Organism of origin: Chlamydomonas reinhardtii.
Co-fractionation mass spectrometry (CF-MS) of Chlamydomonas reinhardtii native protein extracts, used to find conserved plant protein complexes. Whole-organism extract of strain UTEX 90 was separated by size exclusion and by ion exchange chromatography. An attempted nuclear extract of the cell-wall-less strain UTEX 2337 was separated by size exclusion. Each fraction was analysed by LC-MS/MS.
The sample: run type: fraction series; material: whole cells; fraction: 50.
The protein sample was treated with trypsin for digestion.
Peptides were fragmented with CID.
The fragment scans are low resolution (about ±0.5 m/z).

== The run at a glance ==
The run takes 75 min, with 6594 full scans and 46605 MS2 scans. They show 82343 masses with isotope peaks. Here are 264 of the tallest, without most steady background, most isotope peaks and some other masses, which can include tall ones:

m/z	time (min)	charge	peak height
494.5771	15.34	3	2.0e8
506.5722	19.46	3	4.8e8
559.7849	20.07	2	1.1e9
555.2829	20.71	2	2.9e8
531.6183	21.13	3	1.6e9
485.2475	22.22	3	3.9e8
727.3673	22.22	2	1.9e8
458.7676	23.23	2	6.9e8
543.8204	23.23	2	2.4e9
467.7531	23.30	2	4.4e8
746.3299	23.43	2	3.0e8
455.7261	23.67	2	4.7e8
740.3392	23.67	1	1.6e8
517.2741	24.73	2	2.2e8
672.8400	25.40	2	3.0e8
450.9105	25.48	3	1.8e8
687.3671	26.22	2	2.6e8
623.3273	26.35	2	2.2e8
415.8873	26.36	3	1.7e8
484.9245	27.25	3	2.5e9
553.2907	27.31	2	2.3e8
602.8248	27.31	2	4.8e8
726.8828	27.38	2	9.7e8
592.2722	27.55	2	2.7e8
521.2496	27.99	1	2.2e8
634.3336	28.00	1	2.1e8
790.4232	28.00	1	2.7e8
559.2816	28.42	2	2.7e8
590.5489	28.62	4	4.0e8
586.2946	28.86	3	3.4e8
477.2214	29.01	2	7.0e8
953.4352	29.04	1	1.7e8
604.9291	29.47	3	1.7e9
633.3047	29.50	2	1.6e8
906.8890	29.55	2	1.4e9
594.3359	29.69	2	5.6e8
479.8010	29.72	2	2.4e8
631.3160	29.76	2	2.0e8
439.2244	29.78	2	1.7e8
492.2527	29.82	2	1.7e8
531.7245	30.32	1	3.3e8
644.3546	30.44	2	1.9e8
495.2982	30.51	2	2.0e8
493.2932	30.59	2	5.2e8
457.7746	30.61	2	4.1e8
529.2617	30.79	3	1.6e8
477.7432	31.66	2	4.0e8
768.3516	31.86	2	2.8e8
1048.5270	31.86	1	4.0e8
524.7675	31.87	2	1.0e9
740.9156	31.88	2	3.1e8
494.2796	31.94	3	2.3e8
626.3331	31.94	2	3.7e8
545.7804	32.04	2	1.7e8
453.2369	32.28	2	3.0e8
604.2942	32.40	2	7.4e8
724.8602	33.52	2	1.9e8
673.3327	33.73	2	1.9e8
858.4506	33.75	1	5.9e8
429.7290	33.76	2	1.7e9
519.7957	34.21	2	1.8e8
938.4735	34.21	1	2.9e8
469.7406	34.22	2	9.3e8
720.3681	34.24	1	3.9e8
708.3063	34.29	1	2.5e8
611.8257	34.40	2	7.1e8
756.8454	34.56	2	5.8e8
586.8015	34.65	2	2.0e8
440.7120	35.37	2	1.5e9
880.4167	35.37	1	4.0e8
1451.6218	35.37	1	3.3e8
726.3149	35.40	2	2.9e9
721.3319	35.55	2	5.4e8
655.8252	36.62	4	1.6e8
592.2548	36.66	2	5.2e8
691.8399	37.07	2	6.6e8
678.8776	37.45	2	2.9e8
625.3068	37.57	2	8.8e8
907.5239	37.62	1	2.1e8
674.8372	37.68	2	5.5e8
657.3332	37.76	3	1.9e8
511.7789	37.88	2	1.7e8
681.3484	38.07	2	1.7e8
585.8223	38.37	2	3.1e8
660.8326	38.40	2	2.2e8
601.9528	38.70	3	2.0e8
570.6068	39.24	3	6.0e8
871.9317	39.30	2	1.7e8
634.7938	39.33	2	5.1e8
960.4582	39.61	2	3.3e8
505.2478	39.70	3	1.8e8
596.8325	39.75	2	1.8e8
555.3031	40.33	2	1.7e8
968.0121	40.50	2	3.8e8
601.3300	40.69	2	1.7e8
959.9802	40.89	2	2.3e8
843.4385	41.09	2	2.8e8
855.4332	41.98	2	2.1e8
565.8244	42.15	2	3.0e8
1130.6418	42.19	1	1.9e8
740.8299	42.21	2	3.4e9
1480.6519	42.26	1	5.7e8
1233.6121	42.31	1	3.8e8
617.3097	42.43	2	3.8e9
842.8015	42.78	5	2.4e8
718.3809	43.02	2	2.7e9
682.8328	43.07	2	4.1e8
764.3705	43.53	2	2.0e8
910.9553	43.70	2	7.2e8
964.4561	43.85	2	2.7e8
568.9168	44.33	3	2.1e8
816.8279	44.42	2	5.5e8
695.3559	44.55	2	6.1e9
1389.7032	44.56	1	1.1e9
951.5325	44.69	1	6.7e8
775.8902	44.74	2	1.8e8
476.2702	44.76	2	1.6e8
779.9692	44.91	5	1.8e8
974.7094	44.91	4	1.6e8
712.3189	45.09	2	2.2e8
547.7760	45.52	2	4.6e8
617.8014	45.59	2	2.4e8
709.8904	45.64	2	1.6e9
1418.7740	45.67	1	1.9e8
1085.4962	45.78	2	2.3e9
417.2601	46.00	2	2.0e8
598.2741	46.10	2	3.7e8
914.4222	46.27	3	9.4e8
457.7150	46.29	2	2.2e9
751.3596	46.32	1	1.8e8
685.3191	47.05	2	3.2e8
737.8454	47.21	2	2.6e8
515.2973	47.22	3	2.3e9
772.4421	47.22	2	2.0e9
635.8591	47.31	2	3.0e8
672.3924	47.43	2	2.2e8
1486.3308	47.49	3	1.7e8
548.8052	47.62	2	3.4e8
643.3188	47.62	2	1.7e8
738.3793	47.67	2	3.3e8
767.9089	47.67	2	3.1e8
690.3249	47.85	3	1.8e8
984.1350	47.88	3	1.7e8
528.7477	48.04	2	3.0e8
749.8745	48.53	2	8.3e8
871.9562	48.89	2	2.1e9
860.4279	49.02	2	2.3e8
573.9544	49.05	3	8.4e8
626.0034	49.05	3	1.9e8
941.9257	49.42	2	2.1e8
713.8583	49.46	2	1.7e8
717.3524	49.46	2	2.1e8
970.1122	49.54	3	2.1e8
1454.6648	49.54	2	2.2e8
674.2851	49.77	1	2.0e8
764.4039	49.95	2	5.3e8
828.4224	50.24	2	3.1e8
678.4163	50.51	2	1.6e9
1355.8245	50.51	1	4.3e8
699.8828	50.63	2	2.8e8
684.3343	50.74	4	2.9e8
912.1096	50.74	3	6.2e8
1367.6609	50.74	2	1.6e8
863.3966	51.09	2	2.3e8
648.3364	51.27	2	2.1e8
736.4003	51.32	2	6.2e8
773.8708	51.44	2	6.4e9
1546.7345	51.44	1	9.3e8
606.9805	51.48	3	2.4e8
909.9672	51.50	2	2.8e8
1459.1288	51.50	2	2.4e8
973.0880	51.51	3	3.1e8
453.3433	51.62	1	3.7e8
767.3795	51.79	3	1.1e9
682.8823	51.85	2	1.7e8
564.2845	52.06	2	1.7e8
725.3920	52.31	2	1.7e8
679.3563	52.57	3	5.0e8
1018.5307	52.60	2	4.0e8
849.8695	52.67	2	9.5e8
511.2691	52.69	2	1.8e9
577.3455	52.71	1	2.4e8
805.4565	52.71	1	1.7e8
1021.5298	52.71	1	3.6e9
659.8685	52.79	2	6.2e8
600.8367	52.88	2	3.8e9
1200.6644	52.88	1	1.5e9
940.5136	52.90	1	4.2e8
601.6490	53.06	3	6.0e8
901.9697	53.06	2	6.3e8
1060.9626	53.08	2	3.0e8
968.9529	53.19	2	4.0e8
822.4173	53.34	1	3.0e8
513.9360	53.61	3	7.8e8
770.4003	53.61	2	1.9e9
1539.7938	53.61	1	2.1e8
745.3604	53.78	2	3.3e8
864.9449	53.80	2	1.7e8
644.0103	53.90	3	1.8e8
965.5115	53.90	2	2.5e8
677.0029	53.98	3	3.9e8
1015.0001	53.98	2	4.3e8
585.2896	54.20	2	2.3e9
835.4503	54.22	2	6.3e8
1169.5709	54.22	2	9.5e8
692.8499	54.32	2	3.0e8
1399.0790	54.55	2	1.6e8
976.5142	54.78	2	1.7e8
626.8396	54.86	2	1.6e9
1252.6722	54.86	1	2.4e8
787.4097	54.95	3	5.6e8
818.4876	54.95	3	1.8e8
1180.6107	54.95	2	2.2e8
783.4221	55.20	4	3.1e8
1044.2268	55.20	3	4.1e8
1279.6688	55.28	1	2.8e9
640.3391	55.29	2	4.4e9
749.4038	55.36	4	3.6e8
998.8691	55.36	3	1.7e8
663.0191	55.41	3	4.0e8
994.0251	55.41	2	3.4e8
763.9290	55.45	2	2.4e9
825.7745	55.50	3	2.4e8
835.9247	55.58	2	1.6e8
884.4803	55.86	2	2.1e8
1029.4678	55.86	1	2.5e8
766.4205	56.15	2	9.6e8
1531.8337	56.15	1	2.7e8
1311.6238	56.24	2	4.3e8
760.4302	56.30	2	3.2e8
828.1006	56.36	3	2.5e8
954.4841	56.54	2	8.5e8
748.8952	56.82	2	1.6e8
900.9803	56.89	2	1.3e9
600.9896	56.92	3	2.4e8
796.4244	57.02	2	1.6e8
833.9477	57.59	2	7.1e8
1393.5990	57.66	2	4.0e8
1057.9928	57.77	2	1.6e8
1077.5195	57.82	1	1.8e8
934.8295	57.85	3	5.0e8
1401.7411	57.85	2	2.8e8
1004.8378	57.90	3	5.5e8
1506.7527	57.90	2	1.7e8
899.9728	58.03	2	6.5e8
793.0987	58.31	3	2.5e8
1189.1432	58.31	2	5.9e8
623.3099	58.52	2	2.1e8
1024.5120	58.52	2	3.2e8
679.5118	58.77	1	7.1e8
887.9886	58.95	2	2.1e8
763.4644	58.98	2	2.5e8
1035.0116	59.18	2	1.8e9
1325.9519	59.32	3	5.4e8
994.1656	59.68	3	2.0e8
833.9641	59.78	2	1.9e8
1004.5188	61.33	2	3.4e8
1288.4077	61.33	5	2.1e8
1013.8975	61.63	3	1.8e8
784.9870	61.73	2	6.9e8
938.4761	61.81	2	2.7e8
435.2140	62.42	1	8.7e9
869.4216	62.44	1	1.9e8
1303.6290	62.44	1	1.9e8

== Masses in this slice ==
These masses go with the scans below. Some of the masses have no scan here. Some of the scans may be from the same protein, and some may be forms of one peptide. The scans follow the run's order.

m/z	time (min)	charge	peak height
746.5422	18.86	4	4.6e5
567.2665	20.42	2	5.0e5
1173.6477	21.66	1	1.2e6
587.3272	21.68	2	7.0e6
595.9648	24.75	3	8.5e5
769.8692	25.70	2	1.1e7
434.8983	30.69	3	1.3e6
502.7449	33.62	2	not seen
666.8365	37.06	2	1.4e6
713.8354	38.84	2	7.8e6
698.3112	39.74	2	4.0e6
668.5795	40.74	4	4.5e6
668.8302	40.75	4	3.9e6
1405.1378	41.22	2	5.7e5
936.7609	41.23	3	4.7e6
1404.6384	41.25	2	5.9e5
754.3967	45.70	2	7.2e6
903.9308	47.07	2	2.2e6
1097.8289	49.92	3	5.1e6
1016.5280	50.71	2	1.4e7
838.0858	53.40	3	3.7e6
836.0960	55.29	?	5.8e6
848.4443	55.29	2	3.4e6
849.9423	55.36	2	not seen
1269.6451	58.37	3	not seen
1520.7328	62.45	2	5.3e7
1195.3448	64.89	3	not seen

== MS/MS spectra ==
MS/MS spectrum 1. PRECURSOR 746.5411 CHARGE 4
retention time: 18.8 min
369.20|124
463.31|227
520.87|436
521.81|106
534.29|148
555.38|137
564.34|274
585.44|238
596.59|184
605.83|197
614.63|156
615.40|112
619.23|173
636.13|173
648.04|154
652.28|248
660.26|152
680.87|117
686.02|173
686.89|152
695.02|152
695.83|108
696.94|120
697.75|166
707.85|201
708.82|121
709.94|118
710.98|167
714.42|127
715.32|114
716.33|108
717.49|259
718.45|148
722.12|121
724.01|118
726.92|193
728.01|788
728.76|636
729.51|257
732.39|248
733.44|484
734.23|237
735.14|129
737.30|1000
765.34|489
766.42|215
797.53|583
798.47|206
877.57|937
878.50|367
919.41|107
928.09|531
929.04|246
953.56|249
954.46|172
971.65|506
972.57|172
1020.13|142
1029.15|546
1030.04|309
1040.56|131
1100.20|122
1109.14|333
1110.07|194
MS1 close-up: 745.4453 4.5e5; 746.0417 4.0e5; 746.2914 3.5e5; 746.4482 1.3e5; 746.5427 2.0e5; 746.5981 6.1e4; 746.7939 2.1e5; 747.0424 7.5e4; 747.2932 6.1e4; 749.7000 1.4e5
Peak annotations: 717.49 is y12^2, 797.53 is y13^2, 877.57 is y14^2, 928.09 is y15^2, 971.65 is y16^2, 1029.15 is y17^2, 1109.14 is y18^2, 652.28 is b6, 765.34 is b7, 463.31 is b8^2, 1040.56 is b9, 520.87 is b9^2, 564.34 is b10^2, 695.02 is b12^2, 766.42 is b7 iso1
Candidate: RHEDGGIC[+57.0215]DSTC[+57.0215]C[+57.0215]NNTATEHAMC[+57.0215]ER picked at isotope +2 (0.65) or RHEDGGIC[+57.0215]DSTC[+57.0215]C[+57.0215]N[+0.9840]NTATEHAMC[+57.0215]ER picked at isotope +1 (0.20) or RHEDGGIC[+57.0215]DSTC[+57.0215]C[+57.0215]NN[+0.9840]TATEHAMC[+57.0215]ER picked at isotope +1 (0.05)
Either deamidation, or the instrument picked a heavier isotope.
From: pullulanase (CHLRE_11g476650v5, A0A2K3D8D2)

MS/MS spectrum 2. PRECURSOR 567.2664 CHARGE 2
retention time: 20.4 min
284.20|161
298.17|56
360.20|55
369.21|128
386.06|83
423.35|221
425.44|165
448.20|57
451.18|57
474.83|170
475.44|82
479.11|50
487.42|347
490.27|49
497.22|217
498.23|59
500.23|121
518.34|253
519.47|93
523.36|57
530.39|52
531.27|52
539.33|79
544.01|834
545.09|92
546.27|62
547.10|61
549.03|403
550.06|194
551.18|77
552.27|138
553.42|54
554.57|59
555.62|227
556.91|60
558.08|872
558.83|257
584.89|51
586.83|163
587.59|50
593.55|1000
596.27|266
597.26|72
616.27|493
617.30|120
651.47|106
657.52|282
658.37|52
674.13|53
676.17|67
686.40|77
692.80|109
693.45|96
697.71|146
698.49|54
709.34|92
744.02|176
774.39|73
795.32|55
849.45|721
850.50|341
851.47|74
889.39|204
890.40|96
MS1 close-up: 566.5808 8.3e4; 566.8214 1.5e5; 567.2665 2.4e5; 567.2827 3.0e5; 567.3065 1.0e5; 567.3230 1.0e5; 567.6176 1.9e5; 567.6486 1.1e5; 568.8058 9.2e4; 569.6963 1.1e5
Peak annotations: 616.27 is y6, 774.39 is y8, 889.39 is y9, 360.20 is b3, 518.34 is b5, 500.23 is b5-H2O, 490.27 is a5, 558.08 is precursor-H2O^2, 519.47 is b5 iso1, 617.30 is y6 iso1, 890.40 is y9 iso1
Candidate: MLDGTPTEGGR (0.90)
From: Peptidase M11 gametolysin domain-containing protein (CHLRE_09g396772v5, A0A2K3DEM9)

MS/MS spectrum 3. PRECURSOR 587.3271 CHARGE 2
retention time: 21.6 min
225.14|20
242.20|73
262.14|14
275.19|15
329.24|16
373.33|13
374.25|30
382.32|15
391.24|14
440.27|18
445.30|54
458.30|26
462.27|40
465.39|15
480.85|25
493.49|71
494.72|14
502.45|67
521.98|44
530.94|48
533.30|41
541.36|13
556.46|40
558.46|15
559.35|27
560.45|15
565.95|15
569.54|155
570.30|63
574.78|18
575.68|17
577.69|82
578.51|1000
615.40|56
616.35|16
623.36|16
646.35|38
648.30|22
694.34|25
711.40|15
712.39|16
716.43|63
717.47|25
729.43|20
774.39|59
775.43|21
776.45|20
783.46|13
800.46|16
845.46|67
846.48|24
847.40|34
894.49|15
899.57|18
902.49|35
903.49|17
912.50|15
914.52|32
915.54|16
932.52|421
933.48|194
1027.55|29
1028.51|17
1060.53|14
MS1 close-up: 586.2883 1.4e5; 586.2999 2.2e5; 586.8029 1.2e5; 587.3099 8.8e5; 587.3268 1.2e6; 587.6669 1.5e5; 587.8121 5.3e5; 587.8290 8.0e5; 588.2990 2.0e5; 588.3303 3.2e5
Peak annotations: 374.25 is y3, 445.30 is y4, 615.40 is y6, 716.43 is y7, 845.46 is y8, 932.52 is y9, 530.94 is y10^2, 242.20 is b2, 458.30 is b4, 559.35 is b5, 1027.55 is b10, 914.52 is y9-H2O, 225.14 is b2-NH3, 578.51 is precursor-H2O^2, 717.47 is y7 iso1, 846.48 is y8 iso1, 933.48 is y9 iso1, 1028.51 is b10 iso1
Candidate: LQSETGLAVQK (0.99)
From: V-type proton ATPase subunit G (CHLRE_11g468550v5, A8JC42)

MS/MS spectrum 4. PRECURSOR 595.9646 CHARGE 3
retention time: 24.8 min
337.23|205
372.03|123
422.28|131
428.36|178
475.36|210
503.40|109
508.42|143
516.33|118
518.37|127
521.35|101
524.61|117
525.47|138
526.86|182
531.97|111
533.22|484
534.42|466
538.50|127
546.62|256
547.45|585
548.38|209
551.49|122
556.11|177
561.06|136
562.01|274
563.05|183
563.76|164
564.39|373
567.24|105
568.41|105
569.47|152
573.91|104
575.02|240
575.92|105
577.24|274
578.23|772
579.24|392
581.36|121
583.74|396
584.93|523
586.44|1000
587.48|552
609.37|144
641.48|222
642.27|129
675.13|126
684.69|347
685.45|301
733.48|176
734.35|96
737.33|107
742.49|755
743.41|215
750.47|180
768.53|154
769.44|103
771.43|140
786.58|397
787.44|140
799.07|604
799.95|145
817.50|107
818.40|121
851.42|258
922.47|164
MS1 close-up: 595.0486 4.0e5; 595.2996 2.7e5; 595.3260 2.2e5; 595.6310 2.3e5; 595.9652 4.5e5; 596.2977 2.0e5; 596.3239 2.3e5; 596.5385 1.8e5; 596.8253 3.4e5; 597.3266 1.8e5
Peak annotations: 475.36 is y5, 428.36 is y8^2, 584.93 is y11^2, 641.48 is y12^2, 742.49 is y14^2, 799.07 is y15^2, 533.22 is y15^3, 684.69 is b13^2 or y13^2
Candidate: TSLDSLTPDKDHGVSGR picked at isotope +1 (0.99)
From: pullulanase (CHLRE_11g476650v5, A0A2K3D8D2)

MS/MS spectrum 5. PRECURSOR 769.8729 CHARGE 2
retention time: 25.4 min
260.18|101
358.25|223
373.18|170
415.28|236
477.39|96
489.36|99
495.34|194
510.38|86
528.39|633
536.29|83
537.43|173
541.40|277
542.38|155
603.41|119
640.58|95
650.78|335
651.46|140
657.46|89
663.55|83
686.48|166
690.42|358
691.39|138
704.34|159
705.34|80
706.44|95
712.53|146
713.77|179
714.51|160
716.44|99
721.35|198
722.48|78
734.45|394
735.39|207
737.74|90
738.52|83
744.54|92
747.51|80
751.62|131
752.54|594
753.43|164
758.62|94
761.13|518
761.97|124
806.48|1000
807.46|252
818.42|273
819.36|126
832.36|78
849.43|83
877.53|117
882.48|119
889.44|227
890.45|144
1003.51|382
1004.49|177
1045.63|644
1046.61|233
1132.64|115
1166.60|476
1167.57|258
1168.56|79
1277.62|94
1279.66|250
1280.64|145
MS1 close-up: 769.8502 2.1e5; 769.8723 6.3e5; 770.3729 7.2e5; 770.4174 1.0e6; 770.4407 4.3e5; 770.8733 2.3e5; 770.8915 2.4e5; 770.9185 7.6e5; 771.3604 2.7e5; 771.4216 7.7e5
Peak annotations: 489.36 is y4, 603.41 is y5, 690.42 is y6, 818.42 is y7, 889.44 is y8, 1003.51 is y9, 1166.60 is y10, 1279.66 is y11, 640.58 is y11^2, 260.18 is b2, 373.18 is b3, 536.29 is b4, 721.35 is b6, 849.43 is b7, 1277.62 is b11, 704.34 is b6-NH3, 832.36 is b7-NH3, 761.13 is precursor-H2O^2, 691.39 is y6 iso1, 705.34 is b6-NH3 iso1, 722.48 is b6 iso1, 819.36 is y7 iso1, 890.45 is y8 iso1, 1004.49 is y9 iso1, 1167.57 is y10 iso1, 1280.64 is y11 iso1
Candidate: C[+57.0215]VIYNAQSNQVSR (0.99)
From: CBM20 domain-containing protein (CHLRE_10g450500v5, A0A2K3DB45)

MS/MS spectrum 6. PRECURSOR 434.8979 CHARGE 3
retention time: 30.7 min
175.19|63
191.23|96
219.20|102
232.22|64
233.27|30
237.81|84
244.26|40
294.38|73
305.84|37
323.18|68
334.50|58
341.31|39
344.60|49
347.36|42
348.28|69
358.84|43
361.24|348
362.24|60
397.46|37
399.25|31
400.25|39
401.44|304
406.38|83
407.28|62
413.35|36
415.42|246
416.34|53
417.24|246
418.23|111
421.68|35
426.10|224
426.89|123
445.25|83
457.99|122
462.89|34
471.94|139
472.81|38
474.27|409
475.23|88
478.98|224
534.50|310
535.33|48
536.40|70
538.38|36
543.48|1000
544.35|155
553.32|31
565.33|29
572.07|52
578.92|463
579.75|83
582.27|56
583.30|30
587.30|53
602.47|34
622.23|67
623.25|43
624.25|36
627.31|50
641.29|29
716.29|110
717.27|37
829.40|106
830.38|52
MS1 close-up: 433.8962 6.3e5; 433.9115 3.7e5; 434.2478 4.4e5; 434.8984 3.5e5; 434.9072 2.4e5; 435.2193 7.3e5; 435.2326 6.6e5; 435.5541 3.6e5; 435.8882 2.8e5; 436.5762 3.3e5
Peak annotations: 175.19 is y1, 361.24 is y3, 474.27 is y4, 237.81 is y4^2, 587.30 is y5, 536.40 is y11^2, 232.22 is b3, 716.29 is b9, 829.40 is b10, 415.42 is b10^2, 471.94 is b11^2, 406.38 is b10-H2O^2, 362.24 is y3 iso1, 475.23 is y4 iso1, 717.27 is b9 iso1, 830.38 is b10 iso1
Candidate: GSSNGGANALLSVR (0.95)
From: Guanylate cyclase (CHLRE_09g412600v5, A0A2K3DFR6)

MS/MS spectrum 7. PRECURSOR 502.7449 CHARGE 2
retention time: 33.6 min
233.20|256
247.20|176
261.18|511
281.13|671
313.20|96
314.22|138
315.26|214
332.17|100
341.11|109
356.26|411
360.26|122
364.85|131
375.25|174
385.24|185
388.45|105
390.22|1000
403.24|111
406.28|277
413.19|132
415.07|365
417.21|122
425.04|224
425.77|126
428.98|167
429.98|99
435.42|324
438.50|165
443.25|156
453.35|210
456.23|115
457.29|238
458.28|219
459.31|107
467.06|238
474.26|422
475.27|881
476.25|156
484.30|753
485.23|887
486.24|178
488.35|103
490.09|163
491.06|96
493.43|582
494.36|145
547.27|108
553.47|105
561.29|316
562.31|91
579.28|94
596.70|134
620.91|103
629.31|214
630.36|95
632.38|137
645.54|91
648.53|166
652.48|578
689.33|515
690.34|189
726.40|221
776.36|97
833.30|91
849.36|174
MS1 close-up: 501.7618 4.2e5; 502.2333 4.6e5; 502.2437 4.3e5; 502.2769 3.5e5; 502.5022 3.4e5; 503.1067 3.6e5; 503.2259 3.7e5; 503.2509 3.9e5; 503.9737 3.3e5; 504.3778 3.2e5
Peak annotations: 375.25 is y3, 561.29 is y4, 281.13 is y4^2, 632.38 is y5, 689.33 is y6, 849.36 is y7, 315.26 is b3, 443.25 is b5, 629.31 is b6, 493.43 is precursor-H2O^2, 562.31 is y4 iso1, 630.36 is b6 iso1, 690.34 is y6 iso1
Candidate: GPC[+57.0215]GAWSLR picked at isotope +1 (0.98)
From: pullulanase (CHLRE_11g476650v5, A0A2K3D8D2)

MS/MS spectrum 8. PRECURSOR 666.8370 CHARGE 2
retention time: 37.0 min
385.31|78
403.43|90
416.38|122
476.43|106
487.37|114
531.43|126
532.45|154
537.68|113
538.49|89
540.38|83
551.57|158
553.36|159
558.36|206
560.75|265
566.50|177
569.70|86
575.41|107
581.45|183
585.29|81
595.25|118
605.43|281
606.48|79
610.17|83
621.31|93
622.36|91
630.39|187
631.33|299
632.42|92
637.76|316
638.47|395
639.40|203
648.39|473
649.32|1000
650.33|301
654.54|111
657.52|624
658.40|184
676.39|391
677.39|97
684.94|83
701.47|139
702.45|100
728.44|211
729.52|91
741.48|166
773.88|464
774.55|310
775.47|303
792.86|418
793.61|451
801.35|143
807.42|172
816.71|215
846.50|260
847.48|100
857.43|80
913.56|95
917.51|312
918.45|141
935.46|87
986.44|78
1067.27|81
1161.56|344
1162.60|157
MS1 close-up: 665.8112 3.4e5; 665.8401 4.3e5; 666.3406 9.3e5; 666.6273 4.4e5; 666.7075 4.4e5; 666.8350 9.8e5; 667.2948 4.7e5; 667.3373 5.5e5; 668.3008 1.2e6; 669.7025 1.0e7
Peak annotations: 476.43 is y4, 605.43 is y5, 676.39 is y6, 775.47 is y7, 846.50 is y8, 917.51 is y9, 638.47 is y13^2, 416.38 is b5, 487.37 is b6, 558.36 is b7, 728.44 is b9, 857.43 is b10, 986.44 is b11, 540.38 is b7-H2O, 606.48 is y5 iso1, 677.39 is y6 iso1, 729.52 is b9 iso1, 847.48 is y8 iso1, 918.45 is y9 iso1
Candidate: GADTAAAVAEESLK (0.99)
From: CBM20 domain-containing protein (CHLRE_10g450500v5, A0A2K3DB45)

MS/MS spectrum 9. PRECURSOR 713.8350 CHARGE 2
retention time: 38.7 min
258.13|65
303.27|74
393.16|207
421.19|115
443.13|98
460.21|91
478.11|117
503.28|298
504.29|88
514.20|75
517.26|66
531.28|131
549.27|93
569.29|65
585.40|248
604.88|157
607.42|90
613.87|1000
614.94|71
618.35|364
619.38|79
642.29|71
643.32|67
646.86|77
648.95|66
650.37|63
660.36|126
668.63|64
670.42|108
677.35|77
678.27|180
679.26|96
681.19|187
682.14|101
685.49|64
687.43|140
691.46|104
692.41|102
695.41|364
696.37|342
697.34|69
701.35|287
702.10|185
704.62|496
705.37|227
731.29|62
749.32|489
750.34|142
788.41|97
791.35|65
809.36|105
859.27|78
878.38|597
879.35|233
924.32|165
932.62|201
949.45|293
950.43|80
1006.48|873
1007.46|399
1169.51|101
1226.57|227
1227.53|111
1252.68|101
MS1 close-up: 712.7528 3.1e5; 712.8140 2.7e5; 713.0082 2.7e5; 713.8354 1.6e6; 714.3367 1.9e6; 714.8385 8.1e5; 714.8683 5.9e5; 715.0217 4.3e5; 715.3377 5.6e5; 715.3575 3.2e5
Peak annotations: 303.27 is y2, 503.28 is y4, 618.35 is y5, 749.32 is y6, 878.38 is y7, 949.45 is y8, 1006.48 is y9, 1169.51 is y10, 585.40 is y10^2, 1226.57 is y11, 613.87 is y11^2, 670.42 is y12^2, 258.13 is b3, 421.19 is b4, 478.11 is b5, 549.27 is b6, 678.27 is b7, 809.36 is b8, 924.32 is b9, 1252.68 is b12, 731.29 is y6-H2O, 604.88 is y11-H2O^2, 460.21 is b5-H2O, 531.28 is b6-H2O, 660.36 is b7-H2O, 791.35 is b8-H2O, 393.16 is a4, 650.37 is a7, 704.62 is precursor-H2O^2, 504.29 is y4 iso1, 619.38 is y5 iso1, 679.26 is b7 iso1, 750.34 is y6 iso1, 879.35 is y7 iso1, 950.43 is y8 iso1, 1007.46 is y9 iso1, 1227.53 is y11 iso1
Candidate: SLGYGAEMDSIQR (0.99)
From: Peptidase M11 gametolysin domain-containing protein (CHLRE_09g396772v5, A0A2K3DEM9)

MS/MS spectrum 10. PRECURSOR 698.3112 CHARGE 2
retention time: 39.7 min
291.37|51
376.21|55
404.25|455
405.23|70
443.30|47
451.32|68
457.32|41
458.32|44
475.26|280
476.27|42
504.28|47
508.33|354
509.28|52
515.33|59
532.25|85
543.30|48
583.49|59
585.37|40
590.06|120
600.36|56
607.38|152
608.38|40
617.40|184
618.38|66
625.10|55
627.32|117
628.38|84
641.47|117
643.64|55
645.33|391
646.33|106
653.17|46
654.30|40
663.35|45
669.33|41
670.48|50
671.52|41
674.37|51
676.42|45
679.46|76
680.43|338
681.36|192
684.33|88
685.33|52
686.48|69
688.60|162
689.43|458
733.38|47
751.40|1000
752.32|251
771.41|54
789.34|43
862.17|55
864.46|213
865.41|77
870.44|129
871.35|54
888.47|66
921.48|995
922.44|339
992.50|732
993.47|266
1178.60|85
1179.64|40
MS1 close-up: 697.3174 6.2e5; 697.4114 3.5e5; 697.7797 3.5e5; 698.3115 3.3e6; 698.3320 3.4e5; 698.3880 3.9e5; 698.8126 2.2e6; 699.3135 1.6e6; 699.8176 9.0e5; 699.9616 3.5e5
Peak annotations: 291.37 is y3, 451.32 is y4, 508.33 is y5, 607.38 is y6, 751.40 is y8, 864.46 is y9, 921.48 is y10, 992.50 is y11, 1178.60 is y12, 590.06 is y12^2, 404.25 is b3, 475.26 is b4, 532.25 is b5, 645.33 is b6, 789.34 is b8, 888.47 is b9, 676.42 is y7-H2O, 733.38 is y8-H2O, 457.32 is b4-H2O, 627.32 is b6-H2O, 684.33 is b7-H2O, 771.41 is b8-H2O, 870.44 is b9-H2O, 504.28 is a5, 617.40 is a6, 674.37 is a7, 689.43 is precursor-H2O^2, 405.23 is b3 iso1, 476.27 is b4 iso1, 509.28 is y5 iso1, 608.38 is y6 iso1, 646.33 is b6 iso1, 752.32 is y8 iso1, 865.41 is y9 iso1, 871.35 is b9-H2O iso1, 922.44 is y10 iso1, 993.47 is y11 iso1, 1179.64 is y12 iso1
Candidate: C[+57.0215]GWAGLGSVGC[+57.0215]SGK (0.99)
From: Peptidase M11 gametolysin domain-containing protein (CHLRE_09g396772v5, A0A2K3DEM9)

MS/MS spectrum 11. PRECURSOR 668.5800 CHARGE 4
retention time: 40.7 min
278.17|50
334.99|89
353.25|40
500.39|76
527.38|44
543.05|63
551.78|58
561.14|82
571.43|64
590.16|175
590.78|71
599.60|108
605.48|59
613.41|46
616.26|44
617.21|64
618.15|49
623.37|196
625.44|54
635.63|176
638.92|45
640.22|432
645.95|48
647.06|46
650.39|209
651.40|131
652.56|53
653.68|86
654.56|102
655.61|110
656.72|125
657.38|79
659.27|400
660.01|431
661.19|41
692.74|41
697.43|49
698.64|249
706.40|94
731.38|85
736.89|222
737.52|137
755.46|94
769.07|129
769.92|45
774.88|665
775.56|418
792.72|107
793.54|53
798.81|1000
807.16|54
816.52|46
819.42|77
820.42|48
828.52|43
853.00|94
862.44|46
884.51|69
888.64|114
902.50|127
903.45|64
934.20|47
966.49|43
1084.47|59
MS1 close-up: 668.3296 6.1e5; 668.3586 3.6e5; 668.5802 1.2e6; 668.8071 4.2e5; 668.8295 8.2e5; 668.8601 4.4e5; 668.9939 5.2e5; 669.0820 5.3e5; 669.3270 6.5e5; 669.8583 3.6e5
Peak annotations: 527.38 is y5, 640.22 is y6, 697.43 is y7, 884.51 is y16^2, 590.16 is y16^3, 934.20 is y17^2, 698.64 is y19^3, 736.89 is y20^3, 774.88 is y21^3, 798.81 is y22^3, 853.00 is y23^3, 278.17 is b3, 775.56 is b14^2, 561.14 is b6-NH3 or y11^2, 623.37 is y6-NH3 or y17^3
Candidate: GGYANDLLVHMHELGHTQGLSHAGR picked at isotope +1 (0.99)
From: Peptidase M11 gametolysin domain-containing protein (CHLRE_09g396772v5, A0A2K3DEM9)

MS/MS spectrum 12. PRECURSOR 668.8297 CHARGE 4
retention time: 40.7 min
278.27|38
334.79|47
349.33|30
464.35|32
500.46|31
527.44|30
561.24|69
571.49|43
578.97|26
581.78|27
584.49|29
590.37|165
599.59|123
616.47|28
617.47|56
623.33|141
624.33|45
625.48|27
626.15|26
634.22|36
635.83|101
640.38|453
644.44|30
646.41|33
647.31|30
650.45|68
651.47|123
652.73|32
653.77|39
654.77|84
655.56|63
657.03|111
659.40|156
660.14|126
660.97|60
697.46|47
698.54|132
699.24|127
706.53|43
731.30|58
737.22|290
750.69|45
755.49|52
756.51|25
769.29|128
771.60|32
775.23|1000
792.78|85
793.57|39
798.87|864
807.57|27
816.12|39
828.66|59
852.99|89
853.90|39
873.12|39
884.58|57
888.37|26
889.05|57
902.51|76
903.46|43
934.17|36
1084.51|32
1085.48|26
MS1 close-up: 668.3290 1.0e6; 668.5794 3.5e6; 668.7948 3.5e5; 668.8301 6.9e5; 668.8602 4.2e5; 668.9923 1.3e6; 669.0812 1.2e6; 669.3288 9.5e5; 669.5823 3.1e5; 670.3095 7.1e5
Peak annotations: 640.38 is y6, 697.46 is y7, 816.12 is y15^2, 884.58 is y16^2, 590.37 is y16^3, 934.17 is y17^2, 698.54 is y19^3, 798.87 is y22^3, 852.99 is y23^3, 654.77 is b12^2, 873.12 is b16^2, 623.33 is y6-NH3 or y17^3
Candidate: GGYANDLLVHMHELGHTQGLSHAGR picked at isotope +2 (0.95)
From: Peptidase M11 gametolysin domain-containing protein (CHLRE_09g396772v5, A0A2K3DEM9)

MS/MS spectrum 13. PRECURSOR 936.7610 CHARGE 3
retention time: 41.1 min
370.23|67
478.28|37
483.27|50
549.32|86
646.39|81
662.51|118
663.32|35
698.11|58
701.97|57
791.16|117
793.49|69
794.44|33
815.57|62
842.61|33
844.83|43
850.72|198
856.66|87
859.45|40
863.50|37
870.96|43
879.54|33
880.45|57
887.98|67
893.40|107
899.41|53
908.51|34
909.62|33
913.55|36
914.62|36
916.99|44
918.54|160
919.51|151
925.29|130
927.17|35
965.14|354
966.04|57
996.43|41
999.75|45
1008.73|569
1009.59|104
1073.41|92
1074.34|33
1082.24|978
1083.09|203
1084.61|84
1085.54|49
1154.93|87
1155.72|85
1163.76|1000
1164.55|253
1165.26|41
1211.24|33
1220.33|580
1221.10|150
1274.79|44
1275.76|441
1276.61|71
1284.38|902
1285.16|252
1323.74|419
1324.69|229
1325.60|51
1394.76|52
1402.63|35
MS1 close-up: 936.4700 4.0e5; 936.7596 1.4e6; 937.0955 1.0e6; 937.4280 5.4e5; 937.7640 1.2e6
Peak annotations: 859.45 is y7, 996.43 is y8, 1402.63 is y11, 701.97 is y11^2, 815.57 is y13^2, 879.54 is y14^2, 965.14 is y16^2, 1008.73 is y17^2, 1082.24 is y18^2, 1163.76 is y19^2, 1220.33 is y20^2, 1284.38 is y21^2, 856.66 is y21^3, 370.23 is b3, 483.27 is b4, 646.39 is b5, 793.49 is b6, 880.45 is b7, 1274.79 is b21^2, 863.50 is b7-NH3, 893.40 is y22-H2O^3 or y22-NH3^3, 1073.41 is y18-NH3^2 or y18-H2O^2, 1154.93 is y19-H2O^2 or y19-NH3^2, 794.44 is b6 iso1
Candidate: IQQLYFSGNQNIENYHSTC[+57.0215]SYNK (0.99)
From: Peptidase M11 gametolysin domain-containing protein (CHLRE_09g396772v5, A0A2K3DEM9)

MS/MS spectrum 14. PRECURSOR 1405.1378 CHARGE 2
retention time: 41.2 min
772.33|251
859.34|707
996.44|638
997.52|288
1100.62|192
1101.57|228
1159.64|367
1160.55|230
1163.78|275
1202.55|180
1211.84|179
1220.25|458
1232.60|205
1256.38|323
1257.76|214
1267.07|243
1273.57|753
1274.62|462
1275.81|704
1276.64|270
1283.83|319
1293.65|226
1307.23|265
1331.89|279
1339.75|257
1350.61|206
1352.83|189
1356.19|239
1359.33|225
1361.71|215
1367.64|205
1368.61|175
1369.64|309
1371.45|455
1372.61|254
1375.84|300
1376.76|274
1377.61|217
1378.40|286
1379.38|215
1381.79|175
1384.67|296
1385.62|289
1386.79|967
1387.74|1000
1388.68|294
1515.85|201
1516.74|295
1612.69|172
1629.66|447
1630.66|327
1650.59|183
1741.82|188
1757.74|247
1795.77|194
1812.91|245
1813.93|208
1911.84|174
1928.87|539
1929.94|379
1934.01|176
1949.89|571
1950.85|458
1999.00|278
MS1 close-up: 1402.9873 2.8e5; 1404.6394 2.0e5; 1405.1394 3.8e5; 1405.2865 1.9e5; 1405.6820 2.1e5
Peak annotations: 772.33 is y6, 859.34 is y7, 996.44 is y8, 1159.64 is y9, 1273.57 is y10, 1629.66 is y13, 1757.74 is y14, 1928.87 is y16, 1163.78 is y19^2, 1220.25 is y20^2, 1293.65 is b11, 1812.91 is b15, 1949.89 is b16, 1612.69 is y13-NH3, 1911.84 is y16-NH3, 1795.77 is b15-NH3, 997.52 is y8 iso1, 1160.55 is y9 iso1, 1274.62 is y10 iso1, 1630.66 is y13 iso1, 1813.93 is b15 iso1, 1929.94 is y16 iso1, 1950.85 is b16 iso1
Candidate: IQQLYFSGNQNIENYHSTC[+57.0215]SYNK picked at isotope +1 (0.99)
From: Peptidase M11 gametolysin domain-containing protein (CHLRE_09g396772v5, A0A2K3DEM9)

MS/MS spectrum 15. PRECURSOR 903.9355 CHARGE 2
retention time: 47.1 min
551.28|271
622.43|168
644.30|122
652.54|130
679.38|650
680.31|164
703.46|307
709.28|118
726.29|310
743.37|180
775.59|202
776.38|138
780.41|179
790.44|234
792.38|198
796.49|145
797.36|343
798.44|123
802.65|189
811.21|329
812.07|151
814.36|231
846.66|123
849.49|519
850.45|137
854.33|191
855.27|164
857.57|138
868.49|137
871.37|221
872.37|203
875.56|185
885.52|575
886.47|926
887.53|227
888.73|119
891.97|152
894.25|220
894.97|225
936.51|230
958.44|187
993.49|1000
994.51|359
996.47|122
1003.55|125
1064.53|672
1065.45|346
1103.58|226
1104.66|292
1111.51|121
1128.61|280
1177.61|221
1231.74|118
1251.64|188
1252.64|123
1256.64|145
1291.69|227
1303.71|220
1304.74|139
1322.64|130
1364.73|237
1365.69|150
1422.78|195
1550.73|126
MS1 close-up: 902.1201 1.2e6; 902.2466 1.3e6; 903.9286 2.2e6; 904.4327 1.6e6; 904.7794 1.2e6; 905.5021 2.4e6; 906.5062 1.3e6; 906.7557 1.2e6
Peak annotations: 551.28 is y4, 622.43 is y5, 679.38 is y6, 792.38 is y7, 849.49 is y8, 936.51 is y9, 993.49 is y10, 1064.53 is y11, 1177.61 is y12, 1291.69 is y13, 1422.78 is y14, 1550.73 is y15, 743.37 is b7, 814.36 is b8, 871.37 is b9, 958.44 is b10, 1128.61 is b12, 1256.64 is b14, 726.29 is b7-NH3, 796.49 is b8-H2O, 797.36 is b8-NH3, 854.33 is b9-NH3, 1111.51 is b12-NH3, 894.97 is precursor-H2O^2, 680.31 is y6 iso1, 798.44 is b8-NH3 iso1, 850.45 is y8 iso1, 994.51 is y10 iso1, 1065.45 is y11 iso1
Candidate: NAAQMNLAGSGLGAFNDR (0.99)
From: pullulanase (CHLRE_11g476650v5, A0A2K3D8D2)

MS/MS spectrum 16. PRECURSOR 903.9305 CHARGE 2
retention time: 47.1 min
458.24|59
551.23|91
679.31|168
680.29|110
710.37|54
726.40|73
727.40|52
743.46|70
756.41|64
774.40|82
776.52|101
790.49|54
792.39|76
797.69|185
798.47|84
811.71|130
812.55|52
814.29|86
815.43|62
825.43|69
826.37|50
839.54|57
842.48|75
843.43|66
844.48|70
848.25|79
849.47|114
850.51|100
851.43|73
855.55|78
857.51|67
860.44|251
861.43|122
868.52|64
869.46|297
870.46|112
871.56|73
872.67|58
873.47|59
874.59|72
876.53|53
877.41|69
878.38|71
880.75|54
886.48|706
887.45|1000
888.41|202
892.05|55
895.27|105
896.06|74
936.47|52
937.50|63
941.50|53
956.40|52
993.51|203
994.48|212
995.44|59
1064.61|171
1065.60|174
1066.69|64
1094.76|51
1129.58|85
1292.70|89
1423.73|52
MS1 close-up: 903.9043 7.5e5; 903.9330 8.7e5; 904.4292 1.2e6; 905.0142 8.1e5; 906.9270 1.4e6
The same precursor as scan 15 and at about the same time. Shared peaks include that scan's b8, y4, y6, y7, y8, y9, y10 and y11.
Peak annotations: 551.23 is y4, 679.31 is y6, 792.39 is y7, 849.47 is y8, 936.47 is y9, 993.51 is y10, 1064.61 is y11, 811.71 is y16^2, 743.46 is b7, 814.29 is b8, 774.40 is y7-H2O, 726.40 is b7-NH3, 941.50 is b10-NH3, 895.27 is precursor-H2O^2
Candidate: NAAQMNLAGSGLGAFNDR (0.90)
From: pullulanase (CHLRE_11g476650v5, A0A2K3D8D2)

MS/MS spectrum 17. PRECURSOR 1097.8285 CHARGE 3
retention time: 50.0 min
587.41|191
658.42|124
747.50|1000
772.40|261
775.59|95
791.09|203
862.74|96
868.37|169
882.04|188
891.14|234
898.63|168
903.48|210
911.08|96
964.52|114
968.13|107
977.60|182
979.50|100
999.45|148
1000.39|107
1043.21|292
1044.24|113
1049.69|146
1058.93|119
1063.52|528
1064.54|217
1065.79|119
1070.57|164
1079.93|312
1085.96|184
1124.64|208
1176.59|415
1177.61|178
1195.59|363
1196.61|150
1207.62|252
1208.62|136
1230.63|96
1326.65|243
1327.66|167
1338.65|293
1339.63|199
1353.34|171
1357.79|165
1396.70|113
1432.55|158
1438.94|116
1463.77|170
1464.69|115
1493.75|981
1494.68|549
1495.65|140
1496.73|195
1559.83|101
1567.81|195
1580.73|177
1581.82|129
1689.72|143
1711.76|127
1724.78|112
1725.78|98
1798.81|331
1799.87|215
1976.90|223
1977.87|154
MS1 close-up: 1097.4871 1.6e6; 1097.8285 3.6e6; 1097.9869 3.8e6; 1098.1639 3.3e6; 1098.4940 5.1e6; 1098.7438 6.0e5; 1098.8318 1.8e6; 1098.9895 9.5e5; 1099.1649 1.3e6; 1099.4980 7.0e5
Peak annotations: 587.41 is y5, 658.42 is y6, 772.40 is y7, 903.48 is y8, 1063.52 is y9, 1176.59 is y10, 1339.63 is y11, 1396.70 is y12, 1493.75 is y13, 747.50 is y13^2, 1580.73 is y14, 791.09 is y14^2, 1724.78 is y16, 898.63 is y17^2, 977.60 is y19^2, 1043.21 is y20^2, 1357.79 is y26^2, 979.50 is b9, 1338.65 is b12, 1496.73 is b14, 1567.81 is b15, 1711.76 is b17, 1798.81 is b18, 1058.93 is b21^2, 1353.34 is b26^2, 1438.94 is b28^2, 775.59 is b15-H2O^2, 891.14 is b18-H2O^2, 968.13 is b20-H2O^2, 1049.69 is b21-H2O^2, 1207.62 is b11 or y23^2, 1064.54 is y9 iso1, 1177.61 is y10 iso1, 1494.68 is y13 iso1, 1581.82 is y14 iso1, 1725.78 is y16 iso1, 1799.87 is b18 iso1
Candidate: GLDEYGDKTDIMGTAGSSPGYLC[+57.0215]MNAGNQLR (0.99)
From: Peptidase M11 gametolysin domain-containing protein (CHLRE_09g396772v5, A0A2K3DEM9)

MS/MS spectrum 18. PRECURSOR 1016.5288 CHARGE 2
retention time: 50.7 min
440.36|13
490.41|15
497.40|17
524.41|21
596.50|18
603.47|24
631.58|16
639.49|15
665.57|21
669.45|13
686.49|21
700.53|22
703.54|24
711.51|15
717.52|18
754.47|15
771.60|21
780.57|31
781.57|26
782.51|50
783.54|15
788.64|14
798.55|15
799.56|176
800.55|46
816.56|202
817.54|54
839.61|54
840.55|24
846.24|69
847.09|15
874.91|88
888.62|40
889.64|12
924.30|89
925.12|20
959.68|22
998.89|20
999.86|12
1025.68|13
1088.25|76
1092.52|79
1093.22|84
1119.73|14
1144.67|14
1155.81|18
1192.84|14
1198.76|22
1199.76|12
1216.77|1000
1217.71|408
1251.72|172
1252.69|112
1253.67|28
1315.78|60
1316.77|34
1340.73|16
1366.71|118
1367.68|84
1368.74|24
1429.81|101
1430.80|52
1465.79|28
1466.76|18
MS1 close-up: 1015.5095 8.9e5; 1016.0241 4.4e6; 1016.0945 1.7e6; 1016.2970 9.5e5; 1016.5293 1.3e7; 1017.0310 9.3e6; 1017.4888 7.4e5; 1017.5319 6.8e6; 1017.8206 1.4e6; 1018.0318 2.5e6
Peak annotations: 888.62 is y9, 959.68 is y10, 1216.77 is y12, 1315.78 is y13, 1429.81 is y14, 603.47 is b5, 816.56 is b7, 1144.67 is b10, 1198.76 is y12-H2O, 700.53 is b6-NH3, 799.56 is b7-NH3, 800.55 is b7-NH3 iso1, 817.54 is b7 iso1, 889.64 is y9 iso1, 1217.71 is y12 iso1, 1316.77 is y13 iso1, 1430.80 is y14 iso1
Candidate: IFDNINVPC[+57.0215]AGTVQSGVLK (0.90)
From: Peptidase M11 gametolysin domain-containing protein (CHLRE_09g396772v5, A0A2K3DEM9)

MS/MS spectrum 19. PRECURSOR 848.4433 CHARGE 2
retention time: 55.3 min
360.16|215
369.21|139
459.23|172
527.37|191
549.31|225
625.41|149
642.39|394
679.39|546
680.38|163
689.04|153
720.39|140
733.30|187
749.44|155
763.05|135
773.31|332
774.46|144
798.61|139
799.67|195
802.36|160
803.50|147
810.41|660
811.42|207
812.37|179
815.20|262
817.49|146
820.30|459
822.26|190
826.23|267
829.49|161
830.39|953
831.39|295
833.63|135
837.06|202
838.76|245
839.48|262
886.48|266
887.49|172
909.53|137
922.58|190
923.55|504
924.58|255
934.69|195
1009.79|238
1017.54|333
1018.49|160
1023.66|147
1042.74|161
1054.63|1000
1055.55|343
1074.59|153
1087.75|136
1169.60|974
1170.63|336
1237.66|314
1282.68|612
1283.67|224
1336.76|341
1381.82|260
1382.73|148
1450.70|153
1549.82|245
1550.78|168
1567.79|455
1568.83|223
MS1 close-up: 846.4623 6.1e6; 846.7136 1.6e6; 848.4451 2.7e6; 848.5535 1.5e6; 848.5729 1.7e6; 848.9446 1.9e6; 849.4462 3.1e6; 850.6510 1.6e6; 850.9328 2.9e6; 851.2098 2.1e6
Peak annotations: 360.16 is y4, 459.23 is y5, 679.39 is y7, 810.41 is y8, 923.55 is y9, 1054.63 is y10, 1169.60 is y11, 1282.68 is y12, 1381.82 is y13, 1567.79 is y15, 527.37 is b5, 642.39 is b6, 773.31 is b7, 886.48 is b8, 1017.54 is b9, 1074.59 is b10, 1237.66 is b11, 1336.76 is b12, 1450.70 is b14, 1549.82 is b15, 625.41 is b6-NH3, 839.48 is precursor-H2O^2, 680.38 is y7 iso1, 774.46 is b7 iso1, 811.42 is y8 iso1, 887.49 is b8 iso1, 924.58 is y9 iso1, 1018.49 is b9 iso1, 1055.55 is y10 iso1, 1170.63 is y11 iso1, 1283.67 is y12 iso1, 1382.73 is y13 iso1, 1568.83 is y15 iso1
Candidate: KGEVLDMLMGYVGGVK (0.99)
From: V-type proton ATPase subunit G (CHLRE_11g468550v5, A8JC42)

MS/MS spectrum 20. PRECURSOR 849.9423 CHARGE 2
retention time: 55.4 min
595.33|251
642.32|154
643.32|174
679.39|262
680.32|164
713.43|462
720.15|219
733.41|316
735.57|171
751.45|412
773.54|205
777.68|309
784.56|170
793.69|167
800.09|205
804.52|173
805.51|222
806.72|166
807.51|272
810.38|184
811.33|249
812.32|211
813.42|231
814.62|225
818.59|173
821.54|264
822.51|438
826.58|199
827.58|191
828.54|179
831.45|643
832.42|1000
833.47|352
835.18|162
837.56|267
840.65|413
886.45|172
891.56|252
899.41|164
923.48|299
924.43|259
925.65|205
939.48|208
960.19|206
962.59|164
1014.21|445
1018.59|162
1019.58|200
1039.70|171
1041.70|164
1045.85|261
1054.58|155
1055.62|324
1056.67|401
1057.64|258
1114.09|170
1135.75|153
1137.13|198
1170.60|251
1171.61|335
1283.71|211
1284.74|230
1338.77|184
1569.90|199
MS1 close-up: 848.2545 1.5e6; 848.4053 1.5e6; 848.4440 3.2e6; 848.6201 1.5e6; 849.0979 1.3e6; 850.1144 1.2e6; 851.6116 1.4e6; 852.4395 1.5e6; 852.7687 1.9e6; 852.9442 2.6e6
Peak annotations: no assignments
Candidate: not identified

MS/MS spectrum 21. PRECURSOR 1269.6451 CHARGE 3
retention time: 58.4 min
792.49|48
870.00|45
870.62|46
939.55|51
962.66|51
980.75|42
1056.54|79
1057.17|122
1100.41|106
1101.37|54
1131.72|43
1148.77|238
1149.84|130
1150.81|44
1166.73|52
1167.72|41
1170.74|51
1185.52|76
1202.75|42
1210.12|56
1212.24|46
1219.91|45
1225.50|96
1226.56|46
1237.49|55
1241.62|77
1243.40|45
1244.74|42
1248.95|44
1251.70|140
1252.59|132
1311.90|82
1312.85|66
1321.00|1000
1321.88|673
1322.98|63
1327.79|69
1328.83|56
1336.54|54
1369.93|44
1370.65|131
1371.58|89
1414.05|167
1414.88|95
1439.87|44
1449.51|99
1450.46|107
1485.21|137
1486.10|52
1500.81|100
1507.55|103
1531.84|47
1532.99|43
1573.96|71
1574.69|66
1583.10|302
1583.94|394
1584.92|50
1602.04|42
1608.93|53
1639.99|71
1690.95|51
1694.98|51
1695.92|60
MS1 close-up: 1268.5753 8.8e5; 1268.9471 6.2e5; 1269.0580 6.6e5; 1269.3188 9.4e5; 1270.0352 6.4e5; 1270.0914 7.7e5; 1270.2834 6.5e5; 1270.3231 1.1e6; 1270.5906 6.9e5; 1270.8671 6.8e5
Peak annotations: 939.55 is y9, 1327.79 is y12, 1057.17 is y19^2, 1100.41 is y20^2, 1185.52 is y22^2, 1321.00 is y25^2, 1370.65 is y26^2, 1414.05 is y27^2, 1449.51 is y28^2, 1485.21 is y29^2, 1583.10 is y31^2, 1639.99 is y32^2, 1166.73 is b12, 1694.98 is b18, 962.66 is b10-H2O, 1507.55 is b29-H2O^2, 1148.77 is b12-H2O or y21-NH3^2, 1167.72 is b12 iso1, 1328.83 is y12 iso1, 1695.92 is b18 iso1
Candidate: SLQVTLPVAASVPSSGLSPADC[+57.0215]NN[+0.9840]IFQLYATGTTTPK (0.35) or SLQVTLPVAASVPSSGLSPADC[+57.0215]N[+0.9840]NIFQLYATGTTTPK (0.30) or SLQVTLPVAASVPSSGLSPADC[+57.0215]NNIFQ[+0.9840]LYATGTTTPK (0.15)
Localization is not certain.
From: Uncharacterized protein (CHLRE_09g392867v5, A0A2K3DCH9)

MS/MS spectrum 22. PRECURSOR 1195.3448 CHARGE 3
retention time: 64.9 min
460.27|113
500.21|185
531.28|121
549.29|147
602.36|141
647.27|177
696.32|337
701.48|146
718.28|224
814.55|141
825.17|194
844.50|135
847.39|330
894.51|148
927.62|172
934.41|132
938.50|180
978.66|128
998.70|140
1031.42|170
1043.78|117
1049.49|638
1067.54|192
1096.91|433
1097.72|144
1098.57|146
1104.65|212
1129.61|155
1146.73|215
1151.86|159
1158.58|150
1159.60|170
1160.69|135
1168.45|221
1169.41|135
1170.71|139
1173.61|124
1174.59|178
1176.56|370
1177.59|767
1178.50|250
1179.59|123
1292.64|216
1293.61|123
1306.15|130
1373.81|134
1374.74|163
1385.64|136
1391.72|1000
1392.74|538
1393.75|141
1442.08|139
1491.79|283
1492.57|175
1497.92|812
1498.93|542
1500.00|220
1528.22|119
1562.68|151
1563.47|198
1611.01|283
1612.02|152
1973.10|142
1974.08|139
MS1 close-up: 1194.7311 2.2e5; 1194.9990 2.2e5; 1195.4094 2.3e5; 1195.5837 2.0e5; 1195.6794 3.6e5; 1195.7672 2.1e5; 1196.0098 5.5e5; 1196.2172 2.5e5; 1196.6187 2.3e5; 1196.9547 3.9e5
Peak annotations: 460.27 is y4, 531.28 is y5, 602.36 is y6, 701.48 is y7, 814.55 is y8, 927.62 is y9, 998.70 is y10, 1497.92 is y15, 1611.01 is y16, 1096.91 is y22^2, 1129.61 is b12, 1292.64 is b13, 1391.72 is b14, 1973.10 is b20, 1043.78 is b21^2, 1442.08 is b29^2, 1491.79 is b30^2, 1562.68 is b32^2, 1373.81 is b14-H2O, 1374.74 is b14-NH3, 696.32 is b7-H2O or b14^2, 1385.64 is b28^2 or y28^2, 1293.61 is b13 iso1, 1392.74 is b14 iso1, 1498.93 is y15 iso1, 1612.02 is y16 iso1, 1974.08 is b20 iso1
Candidate: SGQSLLQVGSTAYVPQAVSVLPTLSTAILVAASVVR picked at isotope +1 (0.60) or SGQSLLQVGSTAYVPQ[+0.9840]AVSVLPTLSTAILVAASVVR (0.30)
Either deamidation, or the instrument picked a heavier isotope.
From: Uncharacterized protein (CHLRE_09g392867v5, A0A2K3DCH9)

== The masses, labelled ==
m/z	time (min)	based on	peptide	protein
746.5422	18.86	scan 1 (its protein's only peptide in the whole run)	RHEDGGIC[+57.0215]DSTC[+57.0215]C[+57.0215]NNTATEHAMC[+57.0215]ER picked at isotope +2 (uncertain)	pullulanase (A0A2K3D8D2) (rests on one peptide)
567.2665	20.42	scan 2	MLDGTPTEGGR	Peptidase M11 gametolysin domain-containing protein (A0A2K3DEM9)
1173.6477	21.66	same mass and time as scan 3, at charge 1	LQSETGLAVQK	V-type proton ATPase subunit G (A8JC42)
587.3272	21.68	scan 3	LQSETGLAVQK	V-type proton ATPase subunit G (A8JC42)
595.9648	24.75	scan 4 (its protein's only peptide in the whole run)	TSLDSLTPDKDHGVSGR picked at isotope +1	pullulanase (A0A2K3D8D2) (rests on one peptide)
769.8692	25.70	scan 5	C[+57.0215]VIYNAQSNQVSR	CBM20 domain-containing protein (A0A2K3DB45)
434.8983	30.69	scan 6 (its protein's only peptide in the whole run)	GSSNGGANALLSVR	Guanylate cyclase (A0A2K3DFR6) (rests on one peptide)
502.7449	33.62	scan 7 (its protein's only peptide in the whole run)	GPC[+57.0215]GAWSLR picked at isotope +1	pullulanase (A0A2K3D8D2) (rests on one peptide)
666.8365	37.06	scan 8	GADTAAAVAEESLK	CBM20 domain-containing protein (A0A2K3DB45)
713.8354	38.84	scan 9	SLGYGAEMDSIQR	Peptidase M11 gametolysin domain-containing protein (A0A2K3DEM9)
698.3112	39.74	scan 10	C[+57.0215]GWAGLGSVGC[+57.0215]SGK	Peptidase M11 gametolysin domain-containing protein (A0A2K3DEM9)
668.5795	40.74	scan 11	GGYANDLLVHMHELGHTQGLSHAGR picked at isotope +1	Peptidase M11 gametolysin domain-containing protein (A0A2K3DEM9)
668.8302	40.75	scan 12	GGYANDLLVHMHELGHTQGLSHAGR picked at isotope +2	Peptidase M11 gametolysin domain-containing protein (A0A2K3DEM9)
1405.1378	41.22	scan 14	IQQLYFSGNQNIENYHSTC[+57.0215]SYNK picked at isotope +1	Peptidase M11 gametolysin domain-containing protein (A0A2K3DEM9)
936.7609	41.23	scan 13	IQQLYFSGNQNIENYHSTC[+57.0215]SYNK	Peptidase M11 gametolysin domain-containing protein (A0A2K3DEM9)
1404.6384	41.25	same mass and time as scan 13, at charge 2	IQQLYFSGNQNIENYHSTC[+57.0215]SYNK	Peptidase M11 gametolysin domain-containing protein (A0A2K3DEM9)
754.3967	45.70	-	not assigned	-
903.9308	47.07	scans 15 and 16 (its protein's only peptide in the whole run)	NAAQMNLAGSGLGAFNDR	pullulanase (A0A2K3D8D2) (rests on one peptide)
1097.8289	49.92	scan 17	GLDEYGDKTDIMGTAGSSPGYLC[+57.0215]MNAGNQLR	Peptidase M11 gametolysin domain-containing protein (A0A2K3DEM9)
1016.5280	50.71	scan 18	IFDNINVPC[+57.0215]AGTVQSGVLK	Peptidase M11 gametolysin domain-containing protein (A0A2K3DEM9)
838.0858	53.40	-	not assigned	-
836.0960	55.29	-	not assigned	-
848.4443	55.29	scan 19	KGEVLDMLMGYVGGVK	V-type proton ATPase subunit G (A8JC42)
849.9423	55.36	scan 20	not assigned	-
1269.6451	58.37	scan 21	SLQVTLPVAASVPSSGLSPADC[+57.0215]NN[+0.9840]IFQLYATGTTTPK (site uncertain)	Uncharacterized protein (A0A2K3DCH9)
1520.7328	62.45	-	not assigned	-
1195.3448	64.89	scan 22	SGQSLLQVGSTAYVPQAVSVLPTLSTAILVAASVVR picked at isotope +1 (uncertain)	Uncharacterized protein (A0A2K3DCH9)

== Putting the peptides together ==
- Scans 1, 4, 7, 15 and 16: 4 peptides of pullulanase (CHLRE_11g476650v5, A0A2K3D8D2). These scans cover residues 382-390, 646-670, 706-722 and 744-761 of its 1120 residues.
- Scans 2, 9, 10, 11, 12, 13, 14, 17 and 18: 7 peptides of Peptidase M11 gametolysin domain-containing protein (CHLRE_09g396772v5, A0A2K3DEM9). These scans cover residues 163-185, 195-213, 240-252, 265-278, 286-341 and 364-374 of its 1035 residues.
- Scans 3 and 19: 2 peptides of V-type proton ATPase subunit G (CHLRE_11g468550v5, A8JC42). These scans cover residues 75-85 and 94-109 of its 110 residues.
- Scans 5 and 8: 2 peptides of CBM20 domain-containing protein (CHLRE_10g450500v5, A0A2K3DB45). These scans cover residues 111-123 and 520-533 of its 761 residues.
- Scans 21 and 22: 2 peptides of Uncharacterized protein (CHLRE_09g392867v5, A0A2K3DCH9). These scans cover residues 276-311 and 2253-2289 of its 4389 residues.